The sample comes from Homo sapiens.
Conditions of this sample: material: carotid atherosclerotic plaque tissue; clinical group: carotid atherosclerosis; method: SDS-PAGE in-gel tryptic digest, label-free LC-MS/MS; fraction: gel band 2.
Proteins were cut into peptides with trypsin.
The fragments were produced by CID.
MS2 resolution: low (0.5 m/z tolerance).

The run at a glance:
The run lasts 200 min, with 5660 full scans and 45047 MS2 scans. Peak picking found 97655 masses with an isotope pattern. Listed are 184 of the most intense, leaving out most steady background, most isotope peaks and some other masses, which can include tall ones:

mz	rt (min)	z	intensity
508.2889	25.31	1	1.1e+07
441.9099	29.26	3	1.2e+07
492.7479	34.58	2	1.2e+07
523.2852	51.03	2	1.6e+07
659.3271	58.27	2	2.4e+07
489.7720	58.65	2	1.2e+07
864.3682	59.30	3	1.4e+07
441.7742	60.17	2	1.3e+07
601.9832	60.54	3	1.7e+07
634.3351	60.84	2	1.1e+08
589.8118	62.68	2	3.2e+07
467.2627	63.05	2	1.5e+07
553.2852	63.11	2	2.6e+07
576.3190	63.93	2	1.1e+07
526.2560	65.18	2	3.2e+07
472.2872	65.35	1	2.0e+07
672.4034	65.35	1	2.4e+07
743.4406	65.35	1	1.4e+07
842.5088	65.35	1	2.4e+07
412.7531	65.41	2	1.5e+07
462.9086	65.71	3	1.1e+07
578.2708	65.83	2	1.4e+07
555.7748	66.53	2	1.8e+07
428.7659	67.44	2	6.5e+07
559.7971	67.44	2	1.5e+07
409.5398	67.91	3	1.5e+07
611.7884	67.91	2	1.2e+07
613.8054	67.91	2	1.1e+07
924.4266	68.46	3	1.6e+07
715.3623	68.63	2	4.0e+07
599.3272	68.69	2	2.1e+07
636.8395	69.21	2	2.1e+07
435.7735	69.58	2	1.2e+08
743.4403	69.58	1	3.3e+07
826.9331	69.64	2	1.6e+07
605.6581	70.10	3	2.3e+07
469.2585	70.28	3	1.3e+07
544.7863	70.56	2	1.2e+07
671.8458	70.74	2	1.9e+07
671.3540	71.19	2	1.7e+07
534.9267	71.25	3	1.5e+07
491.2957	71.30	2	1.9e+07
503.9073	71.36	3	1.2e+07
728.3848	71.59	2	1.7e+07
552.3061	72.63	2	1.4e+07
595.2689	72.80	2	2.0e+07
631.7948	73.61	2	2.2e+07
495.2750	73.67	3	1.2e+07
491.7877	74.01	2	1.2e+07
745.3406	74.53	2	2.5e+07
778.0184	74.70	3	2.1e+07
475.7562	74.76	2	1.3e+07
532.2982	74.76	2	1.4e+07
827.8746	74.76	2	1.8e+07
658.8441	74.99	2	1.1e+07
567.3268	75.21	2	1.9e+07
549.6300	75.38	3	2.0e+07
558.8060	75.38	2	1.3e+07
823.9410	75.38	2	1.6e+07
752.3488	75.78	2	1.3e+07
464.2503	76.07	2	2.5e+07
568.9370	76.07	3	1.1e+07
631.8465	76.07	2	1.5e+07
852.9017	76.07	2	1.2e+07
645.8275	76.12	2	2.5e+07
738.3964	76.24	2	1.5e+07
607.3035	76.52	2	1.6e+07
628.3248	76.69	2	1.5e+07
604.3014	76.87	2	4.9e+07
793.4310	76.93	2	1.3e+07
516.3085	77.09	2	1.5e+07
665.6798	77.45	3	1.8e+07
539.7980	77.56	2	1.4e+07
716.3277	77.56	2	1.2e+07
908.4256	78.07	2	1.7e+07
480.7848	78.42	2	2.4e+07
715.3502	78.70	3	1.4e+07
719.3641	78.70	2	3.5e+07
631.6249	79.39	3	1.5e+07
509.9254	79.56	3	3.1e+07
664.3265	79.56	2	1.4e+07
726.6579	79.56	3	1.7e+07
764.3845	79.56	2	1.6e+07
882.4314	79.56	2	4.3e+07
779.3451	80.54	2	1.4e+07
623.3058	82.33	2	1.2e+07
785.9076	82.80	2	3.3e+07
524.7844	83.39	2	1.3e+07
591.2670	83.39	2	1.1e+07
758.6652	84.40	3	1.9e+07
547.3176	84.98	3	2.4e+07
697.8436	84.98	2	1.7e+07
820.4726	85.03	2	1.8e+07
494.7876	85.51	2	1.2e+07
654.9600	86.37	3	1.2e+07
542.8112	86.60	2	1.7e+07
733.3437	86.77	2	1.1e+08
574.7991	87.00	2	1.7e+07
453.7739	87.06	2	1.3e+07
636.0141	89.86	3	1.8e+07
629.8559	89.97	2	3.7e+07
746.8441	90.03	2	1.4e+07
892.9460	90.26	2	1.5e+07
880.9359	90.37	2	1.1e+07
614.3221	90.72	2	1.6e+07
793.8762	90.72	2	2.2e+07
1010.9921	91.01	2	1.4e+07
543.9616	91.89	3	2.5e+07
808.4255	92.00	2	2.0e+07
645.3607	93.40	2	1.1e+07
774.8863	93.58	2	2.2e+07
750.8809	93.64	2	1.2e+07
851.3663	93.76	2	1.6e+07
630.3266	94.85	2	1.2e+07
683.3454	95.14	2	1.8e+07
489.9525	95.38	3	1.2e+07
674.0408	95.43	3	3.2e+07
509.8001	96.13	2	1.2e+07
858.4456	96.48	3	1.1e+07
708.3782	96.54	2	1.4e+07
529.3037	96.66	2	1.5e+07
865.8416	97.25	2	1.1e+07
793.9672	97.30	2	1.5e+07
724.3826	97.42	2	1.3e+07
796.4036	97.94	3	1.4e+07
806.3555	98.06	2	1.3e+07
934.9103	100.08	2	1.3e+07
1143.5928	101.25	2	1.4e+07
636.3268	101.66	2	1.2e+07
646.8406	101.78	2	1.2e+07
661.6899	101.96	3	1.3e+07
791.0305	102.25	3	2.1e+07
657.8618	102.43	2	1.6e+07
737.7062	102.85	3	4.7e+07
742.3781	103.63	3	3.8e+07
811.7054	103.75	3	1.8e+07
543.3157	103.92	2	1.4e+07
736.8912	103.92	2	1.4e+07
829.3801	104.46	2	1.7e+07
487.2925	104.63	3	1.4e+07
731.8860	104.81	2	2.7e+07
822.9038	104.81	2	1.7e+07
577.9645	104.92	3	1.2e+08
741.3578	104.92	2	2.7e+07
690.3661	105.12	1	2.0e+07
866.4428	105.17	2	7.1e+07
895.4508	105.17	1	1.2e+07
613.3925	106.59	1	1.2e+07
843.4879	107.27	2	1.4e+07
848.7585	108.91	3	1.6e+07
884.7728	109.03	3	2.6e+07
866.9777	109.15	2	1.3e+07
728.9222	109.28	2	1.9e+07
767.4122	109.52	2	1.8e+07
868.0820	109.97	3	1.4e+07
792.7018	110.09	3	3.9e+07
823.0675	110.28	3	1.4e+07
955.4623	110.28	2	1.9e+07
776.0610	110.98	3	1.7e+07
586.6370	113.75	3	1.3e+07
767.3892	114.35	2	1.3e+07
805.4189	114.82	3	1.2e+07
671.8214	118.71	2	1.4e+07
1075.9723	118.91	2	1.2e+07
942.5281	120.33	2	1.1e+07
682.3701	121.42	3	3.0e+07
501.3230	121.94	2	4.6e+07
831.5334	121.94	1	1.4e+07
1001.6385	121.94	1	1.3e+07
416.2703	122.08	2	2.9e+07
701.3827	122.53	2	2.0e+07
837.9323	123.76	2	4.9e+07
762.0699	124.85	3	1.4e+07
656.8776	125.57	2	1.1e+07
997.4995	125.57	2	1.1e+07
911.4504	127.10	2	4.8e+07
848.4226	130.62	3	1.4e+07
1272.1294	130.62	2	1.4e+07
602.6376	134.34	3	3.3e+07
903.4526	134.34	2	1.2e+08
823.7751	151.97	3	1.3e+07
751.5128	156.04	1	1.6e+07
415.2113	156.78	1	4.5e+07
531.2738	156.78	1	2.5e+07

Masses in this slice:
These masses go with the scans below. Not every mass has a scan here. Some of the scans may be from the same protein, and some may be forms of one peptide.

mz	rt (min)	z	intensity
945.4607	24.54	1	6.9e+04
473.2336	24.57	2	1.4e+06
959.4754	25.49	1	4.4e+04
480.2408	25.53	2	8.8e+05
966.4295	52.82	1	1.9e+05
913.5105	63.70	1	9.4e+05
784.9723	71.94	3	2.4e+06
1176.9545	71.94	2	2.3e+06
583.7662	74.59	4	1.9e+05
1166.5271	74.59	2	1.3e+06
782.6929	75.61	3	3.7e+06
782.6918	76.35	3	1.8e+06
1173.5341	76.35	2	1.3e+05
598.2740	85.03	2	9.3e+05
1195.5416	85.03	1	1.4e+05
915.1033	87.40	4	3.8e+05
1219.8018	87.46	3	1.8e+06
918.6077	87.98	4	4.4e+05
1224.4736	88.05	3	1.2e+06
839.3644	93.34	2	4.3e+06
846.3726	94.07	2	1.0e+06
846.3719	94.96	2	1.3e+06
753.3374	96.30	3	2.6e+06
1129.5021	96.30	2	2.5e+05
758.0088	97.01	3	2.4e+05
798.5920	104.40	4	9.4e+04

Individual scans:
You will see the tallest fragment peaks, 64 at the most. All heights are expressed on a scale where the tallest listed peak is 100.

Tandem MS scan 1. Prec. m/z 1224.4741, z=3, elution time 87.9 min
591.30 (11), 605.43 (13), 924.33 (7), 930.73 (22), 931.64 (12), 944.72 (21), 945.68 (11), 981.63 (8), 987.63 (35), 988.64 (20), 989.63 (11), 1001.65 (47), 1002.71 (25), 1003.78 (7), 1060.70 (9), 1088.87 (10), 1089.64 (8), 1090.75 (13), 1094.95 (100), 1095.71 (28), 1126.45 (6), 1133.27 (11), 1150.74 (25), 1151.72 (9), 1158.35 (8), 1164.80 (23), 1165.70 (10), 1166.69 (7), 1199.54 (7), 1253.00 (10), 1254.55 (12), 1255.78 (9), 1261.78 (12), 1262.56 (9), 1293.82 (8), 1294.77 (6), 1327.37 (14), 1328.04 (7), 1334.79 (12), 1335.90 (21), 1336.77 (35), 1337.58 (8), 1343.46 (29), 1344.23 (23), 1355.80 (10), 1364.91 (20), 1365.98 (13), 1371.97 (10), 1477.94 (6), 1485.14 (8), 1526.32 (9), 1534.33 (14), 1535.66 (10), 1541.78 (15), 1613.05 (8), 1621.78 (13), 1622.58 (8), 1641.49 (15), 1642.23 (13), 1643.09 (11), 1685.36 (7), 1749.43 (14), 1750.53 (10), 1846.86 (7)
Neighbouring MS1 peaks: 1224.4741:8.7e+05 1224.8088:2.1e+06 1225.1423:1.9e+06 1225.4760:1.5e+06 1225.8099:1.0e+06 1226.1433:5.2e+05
Matched peaks: 591.30 = y5; 924.33 = b17²⁺; 930.73 = y8; 931.64 = y8 iso1; 981.63 = b18²⁺; 987.63 = y9; 988.64 = y9 iso1; 1133.27 = b20²⁺ or y30³⁺; 1150.74 = y10; 1151.72 = y10 iso1; 1158.35 = y19²⁺; 1199.54 = b11; 1261.78 = b22²⁺ or y11-H2O; 1343.46 = b23²⁺; 1371.97 = b24²⁺; 1641.49 = y29²⁺; 1685.36 = b30²⁺; 1749.43 = b31²⁺; 1846.86 = b17
Plausible peptides:
* DC[Carbamidomethyl]DPGYHAGPEGTC[Carbamidomethyl]DDVDEC[Propionamide]QEYGPEIC[Carbamidomethyl]GAQR - doubtful, 35%

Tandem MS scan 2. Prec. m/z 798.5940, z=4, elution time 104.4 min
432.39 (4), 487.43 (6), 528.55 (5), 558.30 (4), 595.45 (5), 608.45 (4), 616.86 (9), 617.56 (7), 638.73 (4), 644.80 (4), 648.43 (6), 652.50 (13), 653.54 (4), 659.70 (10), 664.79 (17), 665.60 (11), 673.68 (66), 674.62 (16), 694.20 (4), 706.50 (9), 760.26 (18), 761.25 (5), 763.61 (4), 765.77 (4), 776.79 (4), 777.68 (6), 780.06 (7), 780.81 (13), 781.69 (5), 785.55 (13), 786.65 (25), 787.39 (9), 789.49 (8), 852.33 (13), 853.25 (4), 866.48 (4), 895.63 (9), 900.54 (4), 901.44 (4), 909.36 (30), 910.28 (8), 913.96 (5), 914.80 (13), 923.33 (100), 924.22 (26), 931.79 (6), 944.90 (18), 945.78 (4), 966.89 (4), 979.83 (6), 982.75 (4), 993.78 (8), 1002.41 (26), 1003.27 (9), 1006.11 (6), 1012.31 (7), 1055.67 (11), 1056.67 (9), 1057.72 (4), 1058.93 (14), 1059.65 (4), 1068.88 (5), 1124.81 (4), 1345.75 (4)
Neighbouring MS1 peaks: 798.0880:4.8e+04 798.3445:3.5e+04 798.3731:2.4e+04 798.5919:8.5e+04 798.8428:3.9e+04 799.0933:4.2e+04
Matched peaks: 432.39 = y4; 528.55 = y9²⁺; 595.45 = y5; 616.86 = b11²⁺; 652.50 = y6; 653.54 = y6 iso1; 673.68 = b12²⁺; 763.61 = y7-NH3; 895.63 = y8; 923.33 = y16²⁺; 931.79 = b17²⁺; 979.83 = y17²⁺; 1055.67 = y9; 1056.67 = y9 iso1; 1345.75 = b12
Plausible peptides:
* SFC[Carbamidomethyl]GAHAVC[Carbamidomethyl]QNLPGSFQC[Carbamidomethyl]LC[Carbamidomethyl]DQGYEGAR isolated at M+2 - leaning, 70%
* SFC[Carbamidomethyl]GAHAVC[Carbamidomethyl]QNLPGSFQ[Deamidated]C[Carbamidomethyl]LC[Carbamidomethyl]DQGYEGAR isolated at M+1 - doubtful, 15%

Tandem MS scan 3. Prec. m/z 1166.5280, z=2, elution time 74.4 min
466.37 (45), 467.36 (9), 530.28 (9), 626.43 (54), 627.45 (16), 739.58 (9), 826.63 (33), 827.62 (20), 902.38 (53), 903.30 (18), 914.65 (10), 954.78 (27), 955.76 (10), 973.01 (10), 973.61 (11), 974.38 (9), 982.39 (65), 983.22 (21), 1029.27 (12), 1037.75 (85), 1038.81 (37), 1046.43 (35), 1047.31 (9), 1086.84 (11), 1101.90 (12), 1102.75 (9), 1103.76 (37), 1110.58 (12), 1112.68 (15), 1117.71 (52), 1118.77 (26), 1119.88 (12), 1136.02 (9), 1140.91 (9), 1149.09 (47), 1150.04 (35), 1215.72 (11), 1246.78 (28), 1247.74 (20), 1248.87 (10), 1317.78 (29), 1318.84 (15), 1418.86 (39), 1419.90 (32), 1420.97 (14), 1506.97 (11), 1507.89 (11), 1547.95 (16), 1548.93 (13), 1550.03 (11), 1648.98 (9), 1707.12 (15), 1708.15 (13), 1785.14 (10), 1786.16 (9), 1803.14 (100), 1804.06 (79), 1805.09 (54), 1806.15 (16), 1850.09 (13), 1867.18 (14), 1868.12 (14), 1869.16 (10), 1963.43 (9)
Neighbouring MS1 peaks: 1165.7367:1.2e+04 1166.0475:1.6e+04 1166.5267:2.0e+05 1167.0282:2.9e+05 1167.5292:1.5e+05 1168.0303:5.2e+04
Matched peaks: 466.37 = y4; 467.36 = y4 iso1; 530.28 = b4; 626.43 = y5; 627.45 = b5; 739.58 = y6; 826.63 = y7; 827.62 = y7 iso1; 902.38 = y16²⁺; 914.65 = b8; 954.78 = y8; 955.76 = y8 iso1; 982.39 = y17²⁺; 1046.43 = y18²⁺; 1117.71 = y9; 1118.77 = y9 iso1; 1215.72 = b11; 1246.78 = y10; 1247.74 = y10 iso1; 1317.78 = y11; 1318.84 = y11 iso1; 1418.86 = y12; 1419.90 = y12 iso1; 1506.97 = b13; 1507.89 = b13 iso1; 1547.95 = y13; 1548.93 = y13 iso1; 1648.98 = y14; 1803.14 = y16; 1804.06 = y16 iso1
Plausible peptides:
* IQQC[Carbamidomethyl]PGTETAEYQSLC[Carbamidomethyl]PHGR - confident, 99%

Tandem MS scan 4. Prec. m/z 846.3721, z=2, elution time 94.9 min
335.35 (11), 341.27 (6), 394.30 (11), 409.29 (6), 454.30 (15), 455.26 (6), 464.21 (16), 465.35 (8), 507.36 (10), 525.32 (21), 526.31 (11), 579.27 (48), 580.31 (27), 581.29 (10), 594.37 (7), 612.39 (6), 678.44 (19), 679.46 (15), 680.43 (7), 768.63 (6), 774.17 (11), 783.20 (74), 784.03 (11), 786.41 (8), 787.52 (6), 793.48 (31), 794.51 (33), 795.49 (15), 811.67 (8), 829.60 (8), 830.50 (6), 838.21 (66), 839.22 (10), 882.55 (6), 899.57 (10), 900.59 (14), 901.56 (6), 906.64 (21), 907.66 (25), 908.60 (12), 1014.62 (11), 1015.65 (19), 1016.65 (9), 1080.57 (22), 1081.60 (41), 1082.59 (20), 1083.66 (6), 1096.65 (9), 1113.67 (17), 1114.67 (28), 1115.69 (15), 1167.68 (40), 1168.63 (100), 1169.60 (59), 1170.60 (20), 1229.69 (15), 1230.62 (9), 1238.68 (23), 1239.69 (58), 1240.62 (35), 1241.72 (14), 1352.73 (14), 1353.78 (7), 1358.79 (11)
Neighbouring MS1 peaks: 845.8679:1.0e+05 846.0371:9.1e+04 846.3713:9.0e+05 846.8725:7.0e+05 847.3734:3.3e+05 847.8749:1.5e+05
Matched peaks: 335.35 = y2; 341.27 = b4; 454.30 = b5; 455.26 = b5 iso1; 464.21 = y3; 507.36 = b6-H2O; 525.32 = b6; 579.27 = y4; 594.37 = b7-H2O; 612.39 = b7; 678.44 = y5; 768.63 = b8-H2O; 786.41 = b8; 793.48 = y6; 882.55 = b9-NH3; 899.57 = b9; 906.64 = y7; 1014.62 = b10; 1080.57 = y8; 1113.67 = b11; 1167.68 = y9; 1238.68 = y10
Plausible peptides:
* AGPDLASC[Propionamide]LDVDEC[Carbamidomethyl]R - fairly confident, 90%

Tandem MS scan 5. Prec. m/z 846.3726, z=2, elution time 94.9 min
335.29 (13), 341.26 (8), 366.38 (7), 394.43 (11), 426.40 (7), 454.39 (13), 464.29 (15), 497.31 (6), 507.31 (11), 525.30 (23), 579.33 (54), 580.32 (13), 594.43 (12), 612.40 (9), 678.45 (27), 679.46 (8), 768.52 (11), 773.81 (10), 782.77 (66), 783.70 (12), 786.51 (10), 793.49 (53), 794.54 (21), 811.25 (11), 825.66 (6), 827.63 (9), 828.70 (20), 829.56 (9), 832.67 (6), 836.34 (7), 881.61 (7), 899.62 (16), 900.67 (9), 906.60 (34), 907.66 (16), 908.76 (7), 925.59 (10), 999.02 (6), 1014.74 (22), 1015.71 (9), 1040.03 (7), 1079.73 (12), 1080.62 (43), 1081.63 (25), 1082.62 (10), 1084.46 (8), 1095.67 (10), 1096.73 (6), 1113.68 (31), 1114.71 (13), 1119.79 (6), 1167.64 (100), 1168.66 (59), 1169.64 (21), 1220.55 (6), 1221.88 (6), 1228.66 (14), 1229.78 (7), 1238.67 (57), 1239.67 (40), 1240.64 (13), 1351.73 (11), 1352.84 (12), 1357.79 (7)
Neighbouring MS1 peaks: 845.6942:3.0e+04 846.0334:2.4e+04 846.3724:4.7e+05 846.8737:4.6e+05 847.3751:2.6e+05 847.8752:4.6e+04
The same precursor as scan 4 and at about the same time. Recurring here: scan 4's y3, y4, y5, y6, y7, y8, y9 and y10.
Matched peaks: 335.29 = y2; 341.26 = b4; 426.40 = a5; 454.39 = b5; 464.29 = y3; 497.31 = a6; 507.31 = b6-H2O; 525.30 = b6; 579.33 = y4; 580.32 = y4 iso1; 594.43 = b7-H2O; 612.40 = b7; 678.45 = y5; 679.46 = y5 iso1; 768.52 = b8-H2O; 782.77 = y13²⁺; 786.51 = b8; 793.49 = y6; 794.54 = y6 iso1; 811.25 = y14²⁺; 881.61 = b9-H2O; 899.62 = b9; 900.67 = b9 iso1; 906.60 = y7; 907.66 = y7 iso1; 1014.74 = b10; 1015.71 = b10 iso1; 1080.62 = y8; 1081.63 = y8 iso1; 1095.67 = b11-H2O; 1096.73 = b11-H2O iso1; 1113.68 = b11; 1114.71 = b11 iso1; 1167.64 = y9; 1168.66 = y9 iso1; 1220.55 = y10-H2O; 1228.66 = b12; 1229.78 = b12 iso1; 1238.67 = y10; 1239.67 = y10 iso1; 1351.73 = y11; 1357.79 = b13
Plausible peptides:
* AGPDLASC[Propionamide]LDVDEC[Carbamidomethyl]R - fairly confident, 90%

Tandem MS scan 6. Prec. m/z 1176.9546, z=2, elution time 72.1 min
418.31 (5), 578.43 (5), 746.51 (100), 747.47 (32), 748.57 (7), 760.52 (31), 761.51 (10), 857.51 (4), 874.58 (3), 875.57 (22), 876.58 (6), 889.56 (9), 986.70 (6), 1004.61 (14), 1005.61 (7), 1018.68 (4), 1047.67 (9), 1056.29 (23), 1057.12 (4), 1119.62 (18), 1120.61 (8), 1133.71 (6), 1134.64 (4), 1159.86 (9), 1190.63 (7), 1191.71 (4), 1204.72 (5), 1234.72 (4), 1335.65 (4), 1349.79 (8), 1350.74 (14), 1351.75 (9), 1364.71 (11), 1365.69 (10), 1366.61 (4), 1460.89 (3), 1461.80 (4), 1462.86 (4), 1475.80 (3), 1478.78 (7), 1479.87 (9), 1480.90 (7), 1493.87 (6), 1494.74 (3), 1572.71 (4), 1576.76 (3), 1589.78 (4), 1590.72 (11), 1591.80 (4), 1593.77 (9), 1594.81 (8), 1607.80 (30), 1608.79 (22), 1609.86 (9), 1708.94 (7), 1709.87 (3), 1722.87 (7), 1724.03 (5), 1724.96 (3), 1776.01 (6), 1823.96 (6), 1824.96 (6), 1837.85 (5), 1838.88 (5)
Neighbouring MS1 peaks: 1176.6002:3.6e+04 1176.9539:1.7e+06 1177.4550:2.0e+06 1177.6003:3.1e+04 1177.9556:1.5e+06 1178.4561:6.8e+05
Matched peaks: none made
Plausible peptides: not identified

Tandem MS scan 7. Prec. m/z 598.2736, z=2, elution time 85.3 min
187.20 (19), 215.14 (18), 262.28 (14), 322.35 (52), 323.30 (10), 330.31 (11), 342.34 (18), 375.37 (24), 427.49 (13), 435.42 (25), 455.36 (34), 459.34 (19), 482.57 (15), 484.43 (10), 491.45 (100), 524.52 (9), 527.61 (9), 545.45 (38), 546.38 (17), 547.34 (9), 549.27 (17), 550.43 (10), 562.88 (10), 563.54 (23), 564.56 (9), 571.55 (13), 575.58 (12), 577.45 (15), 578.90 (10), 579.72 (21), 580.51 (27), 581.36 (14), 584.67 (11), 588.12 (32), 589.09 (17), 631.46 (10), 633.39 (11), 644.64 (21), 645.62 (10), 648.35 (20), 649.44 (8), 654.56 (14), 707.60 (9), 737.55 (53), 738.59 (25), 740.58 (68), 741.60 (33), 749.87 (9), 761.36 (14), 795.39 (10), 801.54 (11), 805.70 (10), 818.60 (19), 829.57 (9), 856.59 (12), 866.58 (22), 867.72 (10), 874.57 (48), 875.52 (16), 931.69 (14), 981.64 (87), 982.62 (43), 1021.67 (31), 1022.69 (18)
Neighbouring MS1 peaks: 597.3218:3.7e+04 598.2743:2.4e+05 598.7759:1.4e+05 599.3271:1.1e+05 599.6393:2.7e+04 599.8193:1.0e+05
Matched peaks: 187.20 = a2; 215.14 = b2; 322.35 = y2; 330.31 = b3; 435.42 = y3; 459.34 = b4; 491.45 = y7²⁺; 563.54 = y4; 564.56 = y4 iso1; 633.39 = b5; 737.55 = y5; 738.59 = y5 iso1; 761.36 = b6; 856.59 = b7-H2O; 866.58 = y6; 867.72 = y6 iso1; 874.57 = b7; 875.52 = b7 iso1; 981.64 = y7; 982.62 = y7 iso1; 1021.67 = b8; 1022.69 = b8 iso1
Plausible peptides:
* DVDEC[Propionamide]QLFR - fairly confident, 90%

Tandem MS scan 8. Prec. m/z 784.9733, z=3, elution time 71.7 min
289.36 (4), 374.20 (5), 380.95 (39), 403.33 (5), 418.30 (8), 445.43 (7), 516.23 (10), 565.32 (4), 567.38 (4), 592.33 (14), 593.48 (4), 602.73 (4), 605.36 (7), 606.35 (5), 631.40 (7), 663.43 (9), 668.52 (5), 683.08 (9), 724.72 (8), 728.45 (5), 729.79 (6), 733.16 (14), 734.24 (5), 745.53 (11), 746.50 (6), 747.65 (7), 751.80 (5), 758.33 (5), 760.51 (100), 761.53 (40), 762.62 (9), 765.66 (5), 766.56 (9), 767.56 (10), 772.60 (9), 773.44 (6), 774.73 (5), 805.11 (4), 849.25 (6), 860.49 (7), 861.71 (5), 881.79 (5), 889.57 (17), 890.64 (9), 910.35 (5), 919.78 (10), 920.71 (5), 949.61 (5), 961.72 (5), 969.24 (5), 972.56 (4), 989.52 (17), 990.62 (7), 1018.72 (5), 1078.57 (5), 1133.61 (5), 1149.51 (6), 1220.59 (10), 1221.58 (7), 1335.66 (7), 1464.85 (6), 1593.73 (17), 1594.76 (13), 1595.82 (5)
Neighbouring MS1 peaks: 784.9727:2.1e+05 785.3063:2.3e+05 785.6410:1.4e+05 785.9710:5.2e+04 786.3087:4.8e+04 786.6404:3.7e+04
Matched peaks: 289.36 = y3; 380.95 = y7²⁺; 403.33 = b3; 418.30 = y4; 445.43 = y8²⁺; 516.23 = b4; 567.38 = y10²⁺; 592.33 = y5; 593.48 = y5 iso1; 631.40 = b5; 663.43 = y6; 668.52 = b11²⁺; 683.08 = y12²⁺; 728.45 = b6-NH3; 733.16 = b12²⁺; 745.53 = b6; 746.50 = b6 iso1; 747.65 = y13²⁺; 760.51 = y7; 761.53 = y7 iso1; 805.11 = y14²⁺; 860.49 = b7; 889.57 = y8; 890.64 = y8 iso1; 919.78 = y16²⁺; 972.56 = b8-NH3; 989.52 = b8; 990.62 = b8 iso1; 1133.61 = y10; 1149.51 = b9; 1220.59 = b10; 1221.58 = b10 iso1; 1335.66 = b11; 1593.73 = b13; 1594.76 = b13 iso1
Plausible peptides:
* LEC[Carbamidomethyl]IDNDEC[Carbamidomethyl]ADEEPAC[Propionamide]EGGR - fairly confident, 90%

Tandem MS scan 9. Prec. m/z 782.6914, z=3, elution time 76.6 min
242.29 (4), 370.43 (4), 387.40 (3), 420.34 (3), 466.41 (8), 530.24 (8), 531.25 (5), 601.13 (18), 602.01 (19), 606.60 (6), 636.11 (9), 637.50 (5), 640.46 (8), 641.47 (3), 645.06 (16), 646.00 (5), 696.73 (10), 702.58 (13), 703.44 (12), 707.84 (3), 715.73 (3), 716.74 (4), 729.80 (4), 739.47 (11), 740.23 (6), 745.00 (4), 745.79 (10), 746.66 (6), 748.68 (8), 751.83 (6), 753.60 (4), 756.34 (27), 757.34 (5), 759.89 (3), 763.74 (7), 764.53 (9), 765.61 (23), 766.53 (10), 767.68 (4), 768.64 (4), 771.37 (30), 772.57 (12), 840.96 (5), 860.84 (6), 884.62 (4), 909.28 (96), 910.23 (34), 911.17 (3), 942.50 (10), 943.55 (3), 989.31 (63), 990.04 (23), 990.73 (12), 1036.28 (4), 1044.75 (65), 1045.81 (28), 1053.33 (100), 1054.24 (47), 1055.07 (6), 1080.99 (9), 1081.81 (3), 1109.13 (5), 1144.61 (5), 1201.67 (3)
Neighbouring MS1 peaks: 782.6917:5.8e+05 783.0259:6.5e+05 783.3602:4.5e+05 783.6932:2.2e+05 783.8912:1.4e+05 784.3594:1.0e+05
Matched peaks: 242.29 = b2; 466.41 = y4; 530.24 = b4; 640.46 = y5; 641.47 = y5 iso1; 702.58 = y18³⁺; 716.74 = y12²⁺; 909.28 = y16²⁺; 989.31 = y17²⁺ or b17²⁺; 1053.33 = y18²⁺
Plausible peptides:
* IQQC[Carbamidomethyl]PGTETAEYQSLC[Propionamide]PHGR - tentative, 40%

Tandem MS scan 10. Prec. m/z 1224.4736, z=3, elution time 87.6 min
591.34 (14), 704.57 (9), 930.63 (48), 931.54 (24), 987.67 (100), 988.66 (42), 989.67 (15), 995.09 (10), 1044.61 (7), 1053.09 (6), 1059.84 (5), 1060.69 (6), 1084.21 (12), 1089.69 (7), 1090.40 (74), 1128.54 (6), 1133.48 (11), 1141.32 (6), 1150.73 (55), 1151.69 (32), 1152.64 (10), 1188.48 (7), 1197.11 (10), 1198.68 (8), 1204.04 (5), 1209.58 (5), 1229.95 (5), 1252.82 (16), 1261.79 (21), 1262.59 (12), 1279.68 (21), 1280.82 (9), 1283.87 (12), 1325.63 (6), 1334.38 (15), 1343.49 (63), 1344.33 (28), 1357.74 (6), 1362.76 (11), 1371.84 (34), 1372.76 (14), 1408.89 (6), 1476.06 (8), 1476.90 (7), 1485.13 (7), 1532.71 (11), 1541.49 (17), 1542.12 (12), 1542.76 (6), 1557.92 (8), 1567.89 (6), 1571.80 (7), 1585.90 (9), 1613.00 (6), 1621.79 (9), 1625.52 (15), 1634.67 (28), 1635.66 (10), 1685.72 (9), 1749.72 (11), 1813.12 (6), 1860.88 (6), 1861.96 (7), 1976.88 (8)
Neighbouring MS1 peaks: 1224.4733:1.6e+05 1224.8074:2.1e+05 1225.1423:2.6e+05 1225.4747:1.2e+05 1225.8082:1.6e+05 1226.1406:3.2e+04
Matched peaks: none made
Plausible peptides: not identified

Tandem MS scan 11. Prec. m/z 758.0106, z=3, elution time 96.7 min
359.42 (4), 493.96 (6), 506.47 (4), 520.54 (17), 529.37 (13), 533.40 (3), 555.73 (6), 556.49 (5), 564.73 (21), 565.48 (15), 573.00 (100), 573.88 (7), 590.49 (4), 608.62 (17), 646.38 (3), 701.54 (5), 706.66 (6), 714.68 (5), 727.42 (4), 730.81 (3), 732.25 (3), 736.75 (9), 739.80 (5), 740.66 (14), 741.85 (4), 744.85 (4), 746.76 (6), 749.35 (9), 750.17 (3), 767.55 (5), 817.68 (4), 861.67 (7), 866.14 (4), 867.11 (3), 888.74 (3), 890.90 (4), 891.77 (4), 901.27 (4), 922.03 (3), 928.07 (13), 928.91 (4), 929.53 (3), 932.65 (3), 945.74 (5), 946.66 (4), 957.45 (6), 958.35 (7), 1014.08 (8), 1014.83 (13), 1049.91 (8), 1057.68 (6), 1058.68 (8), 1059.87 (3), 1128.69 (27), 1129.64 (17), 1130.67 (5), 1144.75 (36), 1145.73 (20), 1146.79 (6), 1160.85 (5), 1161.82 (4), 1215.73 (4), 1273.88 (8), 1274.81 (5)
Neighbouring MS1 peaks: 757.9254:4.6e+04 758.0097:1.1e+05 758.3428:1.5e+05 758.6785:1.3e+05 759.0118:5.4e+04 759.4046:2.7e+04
Matched peaks: 359.42 = y3; 520.54 = b8-H2O²⁺; 529.37 = b8²⁺; 564.73 = b9²⁺ or y10-NH3²⁺; 573.00 = y10²⁺; 608.62 = y11²⁺; 701.54 = y6; 706.66 = b12²⁺; 861.67 = y7; 932.65 = y8; 1014.08 = b17²⁺; 1049.91 = b18²⁺ or y18-H2O²⁺; 1057.68 = b8; 1058.68 = y18²⁺; 1128.69 = b9; 1129.64 = b9 iso1; 1144.75 = y10; 1145.73 = y10 iso1; 1215.73 = y11
Plausible peptides:
* RE[Methyl]C[Carbamidomethyl]YFDTAAPDAC[Carbamidomethyl]DNILAR - doubtful, 35%
* R[Methyl]EC[Carbamidomethyl]YFDTAAPDAC[Carbamidomethyl]DNILAR - doubtful, 25%
* REC[Carbamidomethyl]YFD[Methyl]TAAPDAC[Carbamidomethyl]DNILAR - doubtful, 25%

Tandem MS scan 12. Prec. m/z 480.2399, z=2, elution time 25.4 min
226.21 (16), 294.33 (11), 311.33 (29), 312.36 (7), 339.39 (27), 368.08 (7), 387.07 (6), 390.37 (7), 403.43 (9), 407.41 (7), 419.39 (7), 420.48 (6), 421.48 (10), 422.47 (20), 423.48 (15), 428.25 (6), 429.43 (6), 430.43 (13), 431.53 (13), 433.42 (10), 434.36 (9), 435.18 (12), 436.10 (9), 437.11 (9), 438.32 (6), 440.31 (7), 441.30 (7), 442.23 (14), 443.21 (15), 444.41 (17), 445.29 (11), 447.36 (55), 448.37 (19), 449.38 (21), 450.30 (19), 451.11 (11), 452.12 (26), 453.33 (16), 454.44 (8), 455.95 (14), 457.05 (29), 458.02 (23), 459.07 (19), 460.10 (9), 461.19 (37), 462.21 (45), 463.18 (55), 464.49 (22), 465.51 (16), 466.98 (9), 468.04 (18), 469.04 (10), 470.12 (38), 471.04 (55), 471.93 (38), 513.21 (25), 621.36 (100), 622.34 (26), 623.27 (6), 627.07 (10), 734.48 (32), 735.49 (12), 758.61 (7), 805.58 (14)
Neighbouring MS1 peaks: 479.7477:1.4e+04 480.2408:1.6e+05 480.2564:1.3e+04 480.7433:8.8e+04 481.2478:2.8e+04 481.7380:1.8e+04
Matched peaks: 226.21 = b3; 311.33 = y5²⁺ or a4; 390.37 = y3; 403.43 = y7²⁺; 447.36 = y4; 448.37 = y4 iso1; 471.04 = parent-H2O²⁺; 621.36 = y5; 622.34 = y5 iso1; 734.48 = y6; 735.49 = y6 iso1; 805.58 = y7
Plausible peptides:
* GPALC[Propionamide]GSQR - fairly confident, 90%

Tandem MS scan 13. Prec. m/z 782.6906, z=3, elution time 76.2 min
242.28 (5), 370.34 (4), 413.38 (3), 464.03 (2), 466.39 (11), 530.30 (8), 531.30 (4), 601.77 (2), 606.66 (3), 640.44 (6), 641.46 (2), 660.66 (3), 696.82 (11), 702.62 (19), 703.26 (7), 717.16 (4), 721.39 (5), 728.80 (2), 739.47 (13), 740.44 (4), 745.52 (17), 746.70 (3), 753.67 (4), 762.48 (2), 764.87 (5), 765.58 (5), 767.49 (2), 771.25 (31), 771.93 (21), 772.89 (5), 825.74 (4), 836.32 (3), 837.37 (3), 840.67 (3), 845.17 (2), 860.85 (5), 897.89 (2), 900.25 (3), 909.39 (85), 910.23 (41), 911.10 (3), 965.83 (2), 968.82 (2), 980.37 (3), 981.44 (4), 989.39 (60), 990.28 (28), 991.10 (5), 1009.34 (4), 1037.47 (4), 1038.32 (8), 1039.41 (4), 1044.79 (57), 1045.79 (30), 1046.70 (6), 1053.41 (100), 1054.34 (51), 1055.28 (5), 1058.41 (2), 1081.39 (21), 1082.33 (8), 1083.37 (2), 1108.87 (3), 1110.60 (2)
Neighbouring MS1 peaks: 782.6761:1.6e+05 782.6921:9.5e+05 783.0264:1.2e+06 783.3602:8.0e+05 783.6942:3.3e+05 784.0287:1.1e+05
Against scan 3, this peptide measures about 14.01 Da heavier. The peaks in common include scan 3's b4 and y4. Moved by the same mass, divided by the ion's charge: scan 3's y5 to 640.44, y7 to 840.67, y16²⁺ to 909.39, y18²⁺ to 1053.41.
Matched peaks: 242.28 = b2; 370.34 = b3; 466.39 = y4; 530.30 = b4; 531.30 = b4 iso1; 640.44 = y5; 641.46 = y5 iso1; 702.62 = y18³⁺; 717.16 = y12²⁺; 739.47 = y19-H2O³⁺ or y19-NH3³⁺; 767.49 = b7-H2O; 840.67 = y7; 909.39 = y16²⁺; 989.39 = y17²⁺ or b17²⁺; 1053.41 = y18²⁺
Plausible peptides:
* IQQC[Carbamidomethyl]PGTETAEYQSLC[Propionamide]PHGR - fairly confident, 85%

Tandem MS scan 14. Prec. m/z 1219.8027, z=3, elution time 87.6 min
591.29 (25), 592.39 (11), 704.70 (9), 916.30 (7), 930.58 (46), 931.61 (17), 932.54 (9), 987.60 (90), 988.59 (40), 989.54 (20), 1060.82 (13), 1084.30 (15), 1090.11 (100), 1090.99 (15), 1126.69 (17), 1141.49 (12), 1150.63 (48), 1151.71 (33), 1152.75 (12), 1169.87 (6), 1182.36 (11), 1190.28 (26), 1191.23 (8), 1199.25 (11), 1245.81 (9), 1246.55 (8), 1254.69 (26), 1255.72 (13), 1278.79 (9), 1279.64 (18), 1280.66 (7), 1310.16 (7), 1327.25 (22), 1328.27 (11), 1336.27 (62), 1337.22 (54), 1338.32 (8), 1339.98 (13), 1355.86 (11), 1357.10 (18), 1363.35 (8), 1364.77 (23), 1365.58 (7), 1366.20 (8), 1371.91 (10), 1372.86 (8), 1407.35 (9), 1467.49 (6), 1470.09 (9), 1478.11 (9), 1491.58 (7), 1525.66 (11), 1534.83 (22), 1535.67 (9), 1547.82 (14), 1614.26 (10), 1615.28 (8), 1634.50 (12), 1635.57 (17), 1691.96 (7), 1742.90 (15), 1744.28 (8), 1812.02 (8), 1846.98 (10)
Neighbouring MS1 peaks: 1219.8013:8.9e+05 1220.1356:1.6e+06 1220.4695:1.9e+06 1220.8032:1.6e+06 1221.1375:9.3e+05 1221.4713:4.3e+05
Matched peaks: 591.29 = y5; 592.39 = y5 iso1; 704.70 = y12²⁺ or y6; 916.30 = b8; 930.58 = y8; 931.61 = y8 iso1; 987.60 = y9; 988.59 = y9 iso1; 1090.11 = y29³⁺; 1150.63 = y10; 1151.71 = y10 iso1; 1190.28 = b21²⁺; 1254.69 = b22²⁺; 1279.64 = y11; 1280.66 = y11 iso1; 1327.25 = b23-H2O²⁺; 1336.27 = b23²⁺; 1364.77 = b24²⁺; 1371.91 = y24²⁺; 1407.35 = y25²⁺; 1467.49 = y26-NH3²⁺; 1614.26 = b28²⁺; 1634.50 = y29²⁺; 1691.96 = y30²⁺; 1812.02 = y15
Plausible peptides:
* DC[Carbamidomethyl]DPGYHAGPEGTC[Carbamidomethyl]DDVDEC[Carbamidomethyl]QEYGPEIC[Carbamidomethyl]GAQR - fairly confident, 90%

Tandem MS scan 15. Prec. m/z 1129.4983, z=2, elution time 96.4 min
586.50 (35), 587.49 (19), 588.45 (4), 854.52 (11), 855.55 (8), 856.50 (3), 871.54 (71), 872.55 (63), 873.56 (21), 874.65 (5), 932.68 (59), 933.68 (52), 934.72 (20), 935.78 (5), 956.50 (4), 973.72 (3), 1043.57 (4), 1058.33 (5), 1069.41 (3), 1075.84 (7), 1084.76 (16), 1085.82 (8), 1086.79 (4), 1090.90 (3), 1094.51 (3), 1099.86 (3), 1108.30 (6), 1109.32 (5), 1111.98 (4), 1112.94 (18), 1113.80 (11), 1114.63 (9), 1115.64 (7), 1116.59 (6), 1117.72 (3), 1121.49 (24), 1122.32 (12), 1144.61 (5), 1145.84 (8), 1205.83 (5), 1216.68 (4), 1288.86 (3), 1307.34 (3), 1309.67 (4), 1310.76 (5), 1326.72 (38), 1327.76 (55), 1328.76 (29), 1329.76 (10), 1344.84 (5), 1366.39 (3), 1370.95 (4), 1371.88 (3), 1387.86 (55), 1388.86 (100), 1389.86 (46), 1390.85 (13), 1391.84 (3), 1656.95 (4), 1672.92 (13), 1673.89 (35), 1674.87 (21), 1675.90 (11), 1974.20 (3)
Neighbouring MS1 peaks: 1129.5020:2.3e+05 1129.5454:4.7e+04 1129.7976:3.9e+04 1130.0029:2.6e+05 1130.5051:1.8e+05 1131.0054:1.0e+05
Matched peaks: 586.50 = y5; 854.52 = b6-NH3; 855.55 = b6-NH3 iso1; 871.54 = b6; 932.68 = y8; 1043.57 = b8; 1114.63 = b9; 1115.64 = b9 iso1; 1144.61 = y10; 1309.67 = b11-NH3; 1326.72 = b11; 1370.95 = y13-NH3; 1371.88 = y13-NH3 iso1; 1387.86 = y13; 1672.92 = b14
Plausible peptides:
* REC[Carbamidomethyl]YFDTAAPDAC[Carbamidomethyl]DNILAR - fairly confident, 90%

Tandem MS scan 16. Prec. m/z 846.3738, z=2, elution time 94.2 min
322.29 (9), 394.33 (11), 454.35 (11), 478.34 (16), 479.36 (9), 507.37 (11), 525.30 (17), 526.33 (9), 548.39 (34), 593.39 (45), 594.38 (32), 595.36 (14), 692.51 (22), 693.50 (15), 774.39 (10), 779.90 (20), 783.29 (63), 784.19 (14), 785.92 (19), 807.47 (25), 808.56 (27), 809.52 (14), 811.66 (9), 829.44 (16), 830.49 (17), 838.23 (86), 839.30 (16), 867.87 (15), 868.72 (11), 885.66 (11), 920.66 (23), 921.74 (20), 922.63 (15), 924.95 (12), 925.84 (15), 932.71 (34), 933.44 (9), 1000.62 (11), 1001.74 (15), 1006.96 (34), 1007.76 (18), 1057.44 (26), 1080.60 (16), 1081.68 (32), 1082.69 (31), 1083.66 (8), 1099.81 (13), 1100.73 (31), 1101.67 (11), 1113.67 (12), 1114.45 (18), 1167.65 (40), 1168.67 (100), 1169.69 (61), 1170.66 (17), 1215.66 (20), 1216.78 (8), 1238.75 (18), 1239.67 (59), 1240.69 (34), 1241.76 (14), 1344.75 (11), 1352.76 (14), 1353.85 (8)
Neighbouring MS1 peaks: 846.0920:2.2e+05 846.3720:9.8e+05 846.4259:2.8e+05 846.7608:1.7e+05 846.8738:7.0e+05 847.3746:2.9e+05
The same precursor as scan 5. A modification may sit on another residue here, which would move the fragments between the two sites. The peaks in common include scan 5's b5, b6, y8, y9 and y10.
Matched peaks: 454.35 = b5; 478.34 = y3; 507.37 = b6-H2O; 525.30 = b6; 593.39 = y4; 692.51 = y5; 807.47 = y6; 885.66 = b9; 920.66 = y7; 1000.62 = b10; 1080.60 = y8; 1081.68 = b11-H2O; 1167.65 = y9; 1238.75 = y10
Plausible peptides:
* AGPDLASC[Carbamidomethyl]LDVDE[Methyl]C[Carbamidomethyl]R - leaning, 70%
* AGPDLASC[Carbamidomethyl]LDVD[Methyl]EC[Carbamidomethyl]R - doubtful, 10%
* AGPDLASC[Carbamidomethyl]LDVDEC[Carbamidomethyl]R[Methyl] - doubtful, 5%

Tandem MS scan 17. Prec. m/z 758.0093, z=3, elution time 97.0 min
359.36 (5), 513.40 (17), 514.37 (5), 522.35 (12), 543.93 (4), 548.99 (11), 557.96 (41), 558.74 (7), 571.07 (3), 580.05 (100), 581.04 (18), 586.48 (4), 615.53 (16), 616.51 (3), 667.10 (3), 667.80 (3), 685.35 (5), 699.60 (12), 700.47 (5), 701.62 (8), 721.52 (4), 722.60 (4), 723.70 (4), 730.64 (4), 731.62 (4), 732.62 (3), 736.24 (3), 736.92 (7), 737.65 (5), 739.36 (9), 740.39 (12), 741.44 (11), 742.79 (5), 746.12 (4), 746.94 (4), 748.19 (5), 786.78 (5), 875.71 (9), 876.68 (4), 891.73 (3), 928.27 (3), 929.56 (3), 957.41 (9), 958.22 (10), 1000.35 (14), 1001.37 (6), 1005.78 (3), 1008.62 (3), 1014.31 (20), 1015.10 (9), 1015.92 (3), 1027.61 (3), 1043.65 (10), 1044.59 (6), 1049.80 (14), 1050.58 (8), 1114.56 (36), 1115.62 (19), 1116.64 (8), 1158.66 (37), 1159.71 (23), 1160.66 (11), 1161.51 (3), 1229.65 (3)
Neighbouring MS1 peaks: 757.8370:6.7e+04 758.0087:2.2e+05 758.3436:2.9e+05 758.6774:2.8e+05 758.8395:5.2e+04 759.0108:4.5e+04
Matched peaks: none made
Plausible peptides: unassigned

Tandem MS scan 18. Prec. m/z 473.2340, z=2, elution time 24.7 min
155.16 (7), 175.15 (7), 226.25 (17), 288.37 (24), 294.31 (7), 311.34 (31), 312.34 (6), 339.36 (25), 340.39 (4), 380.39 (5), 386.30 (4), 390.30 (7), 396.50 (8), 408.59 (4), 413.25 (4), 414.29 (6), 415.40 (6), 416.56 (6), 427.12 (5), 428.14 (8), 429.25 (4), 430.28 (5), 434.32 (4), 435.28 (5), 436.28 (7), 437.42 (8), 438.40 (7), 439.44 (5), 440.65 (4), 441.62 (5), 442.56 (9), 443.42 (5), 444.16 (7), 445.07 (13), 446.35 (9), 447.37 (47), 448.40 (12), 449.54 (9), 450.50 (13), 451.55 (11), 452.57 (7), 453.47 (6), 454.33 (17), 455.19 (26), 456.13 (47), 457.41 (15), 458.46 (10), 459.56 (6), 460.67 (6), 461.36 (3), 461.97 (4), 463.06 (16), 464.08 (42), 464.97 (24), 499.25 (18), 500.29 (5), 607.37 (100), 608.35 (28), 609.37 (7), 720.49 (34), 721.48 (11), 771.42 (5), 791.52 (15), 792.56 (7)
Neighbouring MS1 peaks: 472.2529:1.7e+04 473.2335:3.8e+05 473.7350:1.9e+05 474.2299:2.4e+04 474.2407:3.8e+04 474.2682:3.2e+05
Compared with scan 12, this peptide measures about 14.01 Da lighter. Shared peaks include that scan's b3, y3 and y4. Moved by the same mass: that scan's y5 to 607.37, y6 to 720.49, y7 to 791.52.
Matched peaks: 155.16 = b2; 175.15 = y1; 226.25 = b3; 311.34 = a4; 339.36 = b4; 390.30 = y3; 430.28 = y4-NH3; 445.07 = y8²⁺; 447.37 = y4; 448.40 = y4 iso1; 464.08 = parent-H2O²⁺; 499.25 = b5; 500.29 = b5 iso1; 607.37 = y5; 608.35 = y5 iso1; 720.49 = y6; 721.48 = y6 iso1; 771.42 = b8; 791.52 = y7; 792.56 = y7 iso1
Plausible peptides:
* GPALC[Carbamidomethyl]GSQR - confident, 99%

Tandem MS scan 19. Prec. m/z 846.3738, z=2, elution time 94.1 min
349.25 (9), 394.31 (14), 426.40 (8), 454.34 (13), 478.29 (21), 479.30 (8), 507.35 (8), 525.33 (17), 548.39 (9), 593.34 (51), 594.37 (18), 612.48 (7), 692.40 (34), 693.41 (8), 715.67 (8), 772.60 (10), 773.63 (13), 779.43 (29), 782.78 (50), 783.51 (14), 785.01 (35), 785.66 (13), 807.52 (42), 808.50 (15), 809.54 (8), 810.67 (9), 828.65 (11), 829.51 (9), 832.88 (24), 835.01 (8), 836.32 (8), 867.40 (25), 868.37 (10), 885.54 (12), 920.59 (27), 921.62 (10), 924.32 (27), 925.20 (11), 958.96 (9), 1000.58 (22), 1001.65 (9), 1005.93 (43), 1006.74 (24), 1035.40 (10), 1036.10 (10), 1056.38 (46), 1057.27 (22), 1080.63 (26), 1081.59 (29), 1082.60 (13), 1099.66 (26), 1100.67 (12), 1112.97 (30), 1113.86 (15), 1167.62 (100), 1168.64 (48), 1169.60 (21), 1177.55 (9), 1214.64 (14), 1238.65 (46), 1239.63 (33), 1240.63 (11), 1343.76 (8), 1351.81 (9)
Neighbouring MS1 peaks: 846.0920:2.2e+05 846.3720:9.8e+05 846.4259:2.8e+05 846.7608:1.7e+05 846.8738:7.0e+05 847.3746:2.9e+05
Same precursor as scan 5. A modification may sit on another residue here, which would move the fragments between the two sites. Shared peaks include that scan's b5, b6, b7, y8, y9, y10, y11 and y13²⁺.
Matched peaks: 349.25 = y2; 426.40 = a5; 454.34 = b5; 478.29 = y3; 479.30 = y3 iso1; 507.35 = b6-H2O; 525.33 = b6; 593.34 = y4; 612.48 = b7; 692.40 = y5; 693.41 = y5 iso1; 772.60 = b8; 782.78 = y13²⁺; 807.52 = y6; 808.50 = y6 iso1; 885.54 = b9; 920.59 = y7; 921.62 = y7 iso1; 1000.58 = b10; 1001.65 = b10 iso1; 1080.63 = y8; 1081.59 = b11-H2O; 1082.60 = b11-H2O iso1; 1099.66 = b11; 1100.67 = b11 iso1; 1167.62 = y9; 1168.64 = y9 iso1; 1214.64 = b12; 1238.65 = y10; 1239.63 = y10 iso1; 1343.76 = b13; 1351.81 = y11
Plausible peptides:
* AGPDLASC[Carbamidomethyl]LDVDEC[Propionamide]R - leaning, 75%

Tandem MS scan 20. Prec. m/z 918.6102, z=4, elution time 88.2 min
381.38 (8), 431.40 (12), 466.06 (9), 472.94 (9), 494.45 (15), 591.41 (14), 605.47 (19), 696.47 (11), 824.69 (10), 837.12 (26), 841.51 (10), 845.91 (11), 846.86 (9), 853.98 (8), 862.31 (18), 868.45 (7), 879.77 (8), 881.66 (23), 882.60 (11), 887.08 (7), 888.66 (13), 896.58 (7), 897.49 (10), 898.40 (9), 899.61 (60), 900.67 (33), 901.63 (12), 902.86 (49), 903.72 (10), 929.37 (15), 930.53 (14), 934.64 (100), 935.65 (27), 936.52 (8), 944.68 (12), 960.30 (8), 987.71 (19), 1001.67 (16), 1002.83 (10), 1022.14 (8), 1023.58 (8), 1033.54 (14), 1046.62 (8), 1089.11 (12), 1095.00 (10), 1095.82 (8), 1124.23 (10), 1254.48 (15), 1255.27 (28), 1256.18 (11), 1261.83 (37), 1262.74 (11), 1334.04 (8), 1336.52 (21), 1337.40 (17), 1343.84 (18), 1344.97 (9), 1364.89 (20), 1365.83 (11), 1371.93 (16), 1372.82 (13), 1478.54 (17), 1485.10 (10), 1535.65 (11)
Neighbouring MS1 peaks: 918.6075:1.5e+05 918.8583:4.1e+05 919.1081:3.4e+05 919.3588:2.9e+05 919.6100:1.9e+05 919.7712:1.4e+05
Matched peaks: none made
Plausible peptides: no confident match

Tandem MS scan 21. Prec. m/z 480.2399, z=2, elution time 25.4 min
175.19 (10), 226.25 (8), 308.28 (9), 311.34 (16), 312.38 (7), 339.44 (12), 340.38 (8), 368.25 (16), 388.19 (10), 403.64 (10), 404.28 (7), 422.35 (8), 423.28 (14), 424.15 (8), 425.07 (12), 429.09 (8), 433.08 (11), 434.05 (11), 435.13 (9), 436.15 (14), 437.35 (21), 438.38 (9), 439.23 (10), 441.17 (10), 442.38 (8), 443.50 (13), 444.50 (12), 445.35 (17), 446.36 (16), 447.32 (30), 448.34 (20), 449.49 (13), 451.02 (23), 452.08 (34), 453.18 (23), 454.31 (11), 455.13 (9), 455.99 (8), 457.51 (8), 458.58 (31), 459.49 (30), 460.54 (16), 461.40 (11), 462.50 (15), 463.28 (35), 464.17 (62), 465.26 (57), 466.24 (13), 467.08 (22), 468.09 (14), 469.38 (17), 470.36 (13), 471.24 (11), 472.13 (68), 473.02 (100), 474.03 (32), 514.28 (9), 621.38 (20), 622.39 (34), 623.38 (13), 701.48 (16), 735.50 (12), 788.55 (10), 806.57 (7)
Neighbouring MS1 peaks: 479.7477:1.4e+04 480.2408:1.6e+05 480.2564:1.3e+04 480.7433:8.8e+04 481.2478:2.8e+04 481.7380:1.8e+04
The same precursor as scan 12 and at about the same time. The peaks in common include that scan's b3, y4 and y5.
Matched peaks: 175.19 = y1; 226.25 = b3; 447.32 = y4; 452.08 = y8²⁺; 472.13 = parent-NH3²⁺; 621.38 = y5
Plausible peptides:
* GPALC[Propionamide]GSQR - tentative, 55%

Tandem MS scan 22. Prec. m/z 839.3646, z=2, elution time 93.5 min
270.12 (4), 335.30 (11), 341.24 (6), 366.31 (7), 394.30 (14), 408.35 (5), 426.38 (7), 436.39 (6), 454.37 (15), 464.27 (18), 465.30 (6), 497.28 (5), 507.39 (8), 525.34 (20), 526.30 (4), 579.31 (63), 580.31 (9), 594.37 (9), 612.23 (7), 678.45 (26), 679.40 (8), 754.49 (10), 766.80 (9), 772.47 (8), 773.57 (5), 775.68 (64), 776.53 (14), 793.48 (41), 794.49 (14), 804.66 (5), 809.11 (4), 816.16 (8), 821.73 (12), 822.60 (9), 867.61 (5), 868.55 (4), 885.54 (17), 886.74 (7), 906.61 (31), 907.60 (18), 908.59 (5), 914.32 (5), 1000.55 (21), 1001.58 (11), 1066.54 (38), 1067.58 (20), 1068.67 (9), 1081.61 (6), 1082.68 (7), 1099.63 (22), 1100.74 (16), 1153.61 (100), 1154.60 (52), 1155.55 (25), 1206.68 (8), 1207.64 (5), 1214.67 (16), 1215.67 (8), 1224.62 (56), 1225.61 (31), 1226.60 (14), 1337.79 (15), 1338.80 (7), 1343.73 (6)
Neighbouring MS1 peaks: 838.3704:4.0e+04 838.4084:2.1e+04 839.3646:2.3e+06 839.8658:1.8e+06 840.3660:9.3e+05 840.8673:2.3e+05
Relative to scan 4, this peptide measures about 14.02 Da lighter. The peaks in common include that scan's b5, b6, y2, y3, y4, y5, y6 and y7. Shifted by that mass: that scan's b8 to 772.47, b9 to 885.54, b10 to 1000.55, b11 to 1099.63, y8 to 1066.54.
Matched peaks: 335.30 = y2; 341.24 = b4; 426.38 = a5; 436.39 = b5-H2O; 454.37 = b5; 464.27 = y3; 465.30 = y3 iso1; 497.28 = a6; 507.39 = b6-H2O; 525.34 = b6; 526.30 = b6 iso1; 579.31 = y4; 580.31 = y4 iso1; 594.37 = b7-H2O; 678.45 = y5; 679.40 = y5 iso1; 754.49 = b8-H2O; 772.47 = b8; 775.68 = y13²⁺; 793.48 = y6; 794.49 = y6 iso1; 867.61 = b9-H2O; 885.54 = b9; 886.74 = b9 iso1; 906.61 = y7; 907.60 = y7 iso1; 1000.55 = b10; 1001.58 = b10 iso1; 1066.54 = y8; 1067.58 = y8 iso1; 1081.61 = b11-H2O; 1099.63 = b11; 1100.74 = b11 iso1; 1153.61 = y9; 1154.60 = y9 iso1; 1206.68 = y10-H2O; 1214.67 = b12; 1215.67 = b12 iso1; 1224.62 = y10; 1225.61 = y10 iso1; 1337.79 = y11; 1338.80 = y11 iso1; 1343.73 = b13
Plausible peptides:
* AGPDLASC[Carbamidomethyl]LDVDEC[Carbamidomethyl]R - confident, 99%

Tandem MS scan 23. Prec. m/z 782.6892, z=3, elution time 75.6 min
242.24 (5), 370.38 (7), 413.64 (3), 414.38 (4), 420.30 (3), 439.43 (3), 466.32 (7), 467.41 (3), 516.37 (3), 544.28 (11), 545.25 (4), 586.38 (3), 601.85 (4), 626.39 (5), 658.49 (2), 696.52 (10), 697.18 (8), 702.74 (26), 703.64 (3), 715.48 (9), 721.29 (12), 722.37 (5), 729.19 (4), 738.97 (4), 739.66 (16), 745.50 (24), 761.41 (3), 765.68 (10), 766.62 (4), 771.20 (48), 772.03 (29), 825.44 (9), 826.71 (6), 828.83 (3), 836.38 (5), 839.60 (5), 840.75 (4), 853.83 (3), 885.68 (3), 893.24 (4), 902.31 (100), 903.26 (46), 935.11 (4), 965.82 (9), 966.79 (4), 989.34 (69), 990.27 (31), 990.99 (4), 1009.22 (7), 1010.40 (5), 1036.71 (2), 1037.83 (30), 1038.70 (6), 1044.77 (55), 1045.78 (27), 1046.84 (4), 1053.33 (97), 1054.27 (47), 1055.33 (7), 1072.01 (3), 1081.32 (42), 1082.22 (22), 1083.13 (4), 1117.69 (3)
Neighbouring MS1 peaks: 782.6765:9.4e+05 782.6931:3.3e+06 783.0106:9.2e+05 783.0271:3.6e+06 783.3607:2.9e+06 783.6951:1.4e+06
Matched peaks: 242.24 = b2; 466.32 = y4; 467.41 = y4 iso1; 544.28 = b4; 545.25 = b4 iso1; 626.39 = y5; 697.18 = b12²⁺; 702.74 = y18³⁺; 721.29 = y6-H2O; 739.66 = y6 or y19-NH3³⁺; 765.68 = y13-H2O²⁺; 902.31 = y16²⁺; 989.34 = y17²⁺ or b17²⁺; 1053.33 = y18²⁺
Plausible peptides:
* IQQC[Propionamide]PGTETAEYQSLC[Carbamidomethyl]PHGR - tentative, 40%

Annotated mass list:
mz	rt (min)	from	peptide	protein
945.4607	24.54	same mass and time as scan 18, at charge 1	GPALC[Carbamidomethyl]GSQR	LTBP4
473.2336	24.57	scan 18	GPALC[Carbamidomethyl]GSQR	LTBP4
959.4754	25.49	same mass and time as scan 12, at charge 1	GPALC[Propionamide]GSQR	LTBP4
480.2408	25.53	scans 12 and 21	GPALC[Propionamide]GSQR	LTBP4
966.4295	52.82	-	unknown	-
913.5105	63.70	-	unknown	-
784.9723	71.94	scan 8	LEC[Carbamidomethyl]IDNDEC[Carbamidomethyl]ADEEPAC[Propionamide]EGGR	LTBP4
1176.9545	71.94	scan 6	unknown	-
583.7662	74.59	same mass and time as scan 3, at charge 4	IQQC[Carbamidomethyl]PGTETAEYQSLC[Carbamidomethyl]PHGR	LTBP4
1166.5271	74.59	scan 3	IQQC[Carbamidomethyl]PGTETAEYQSLC[Carbamidomethyl]PHGR	LTBP4
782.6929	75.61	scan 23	IQQC[Propionamide]PGTETAEYQSLC[Carbamidomethyl]PHGR (only a guess)	LTBP4, if the peptide is right
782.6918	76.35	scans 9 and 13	IQQC[Carbamidomethyl]PGTETAEYQSLC[Propionamide]PHGR	LTBP4
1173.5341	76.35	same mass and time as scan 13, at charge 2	IQQC[Carbamidomethyl]PGTETAEYQSLC[Propionamide]PHGR	LTBP4
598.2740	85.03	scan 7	DVDEC[Propionamide]QLFR	LTBP4
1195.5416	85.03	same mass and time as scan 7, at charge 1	DVDEC[Propionamide]QLFR	LTBP4
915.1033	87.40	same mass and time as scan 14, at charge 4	DC[Carbamidomethyl]DPGYHAGPEGTC[Carbamidomethyl]DDVDEC[Carbamidomethyl]QEYGPEIC[Carbamidomethyl]GAQR	LTBP4
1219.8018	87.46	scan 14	DC[Carbamidomethyl]DPGYHAGPEGTC[Carbamidomethyl]DDVDEC[Carbamidomethyl]QEYGPEIC[Carbamidomethyl]GAQR	LTBP4
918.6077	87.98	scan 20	unknown	-
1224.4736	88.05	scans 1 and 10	DC[Carbamidomethyl]DPGYHAGPEGTC[Carbamidomethyl]DDVDEC[Propionamide]QEYGPEIC[Carbamidomethyl]GAQR (only a guess)	LTBP4, if the peptide is right
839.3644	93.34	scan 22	AGPDLASC[Carbamidomethyl]LDVDEC[Carbamidomethyl]R	LTBP4
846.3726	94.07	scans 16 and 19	AGPDLASC[Carbamidomethyl]LDVDEC[Propionamide]R (uncertain)	LTBP4, if the peptide is right
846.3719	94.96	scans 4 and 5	AGPDLASC[Propionamide]LDVDEC[Carbamidomethyl]R	LTBP4
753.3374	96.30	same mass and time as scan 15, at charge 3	REC[Carbamidomethyl]YFDTAAPDAC[Carbamidomethyl]DNILAR	LTBP4
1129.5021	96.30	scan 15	REC[Carbamidomethyl]YFDTAAPDAC[Carbamidomethyl]DNILAR	LTBP4
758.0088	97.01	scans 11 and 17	RE[Methyl]C[Carbamidomethyl]YFDTAAPDAC[Carbamidomethyl]DNILAR (site uncertain)	LTBP4
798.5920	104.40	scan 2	SFC[Carbamidomethyl]GAHAVC[Carbamidomethyl]QNLPGSFQC[Carbamidomethyl]LC[Carbamidomethyl]DQGYEGAR isolated at M+2 (uncertain)	LTBP4

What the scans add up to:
- Scans 2, 3, 4, 5, 7, 8, 11, 12, 13, 14, 15, 16, 18 and 22: 8 peptides of Latent-transforming growth factor beta-binding protein 4 (LTBP4, Q8N2S1). These scans cover residues 952-966, 969-977, 990-1021, 1057-1084, 1181-1199, 1220-1239, 1253-1261 and 1292-1311 of its 1624 residues. Scans 1, 9, 19, 21 and 23 may belong here too.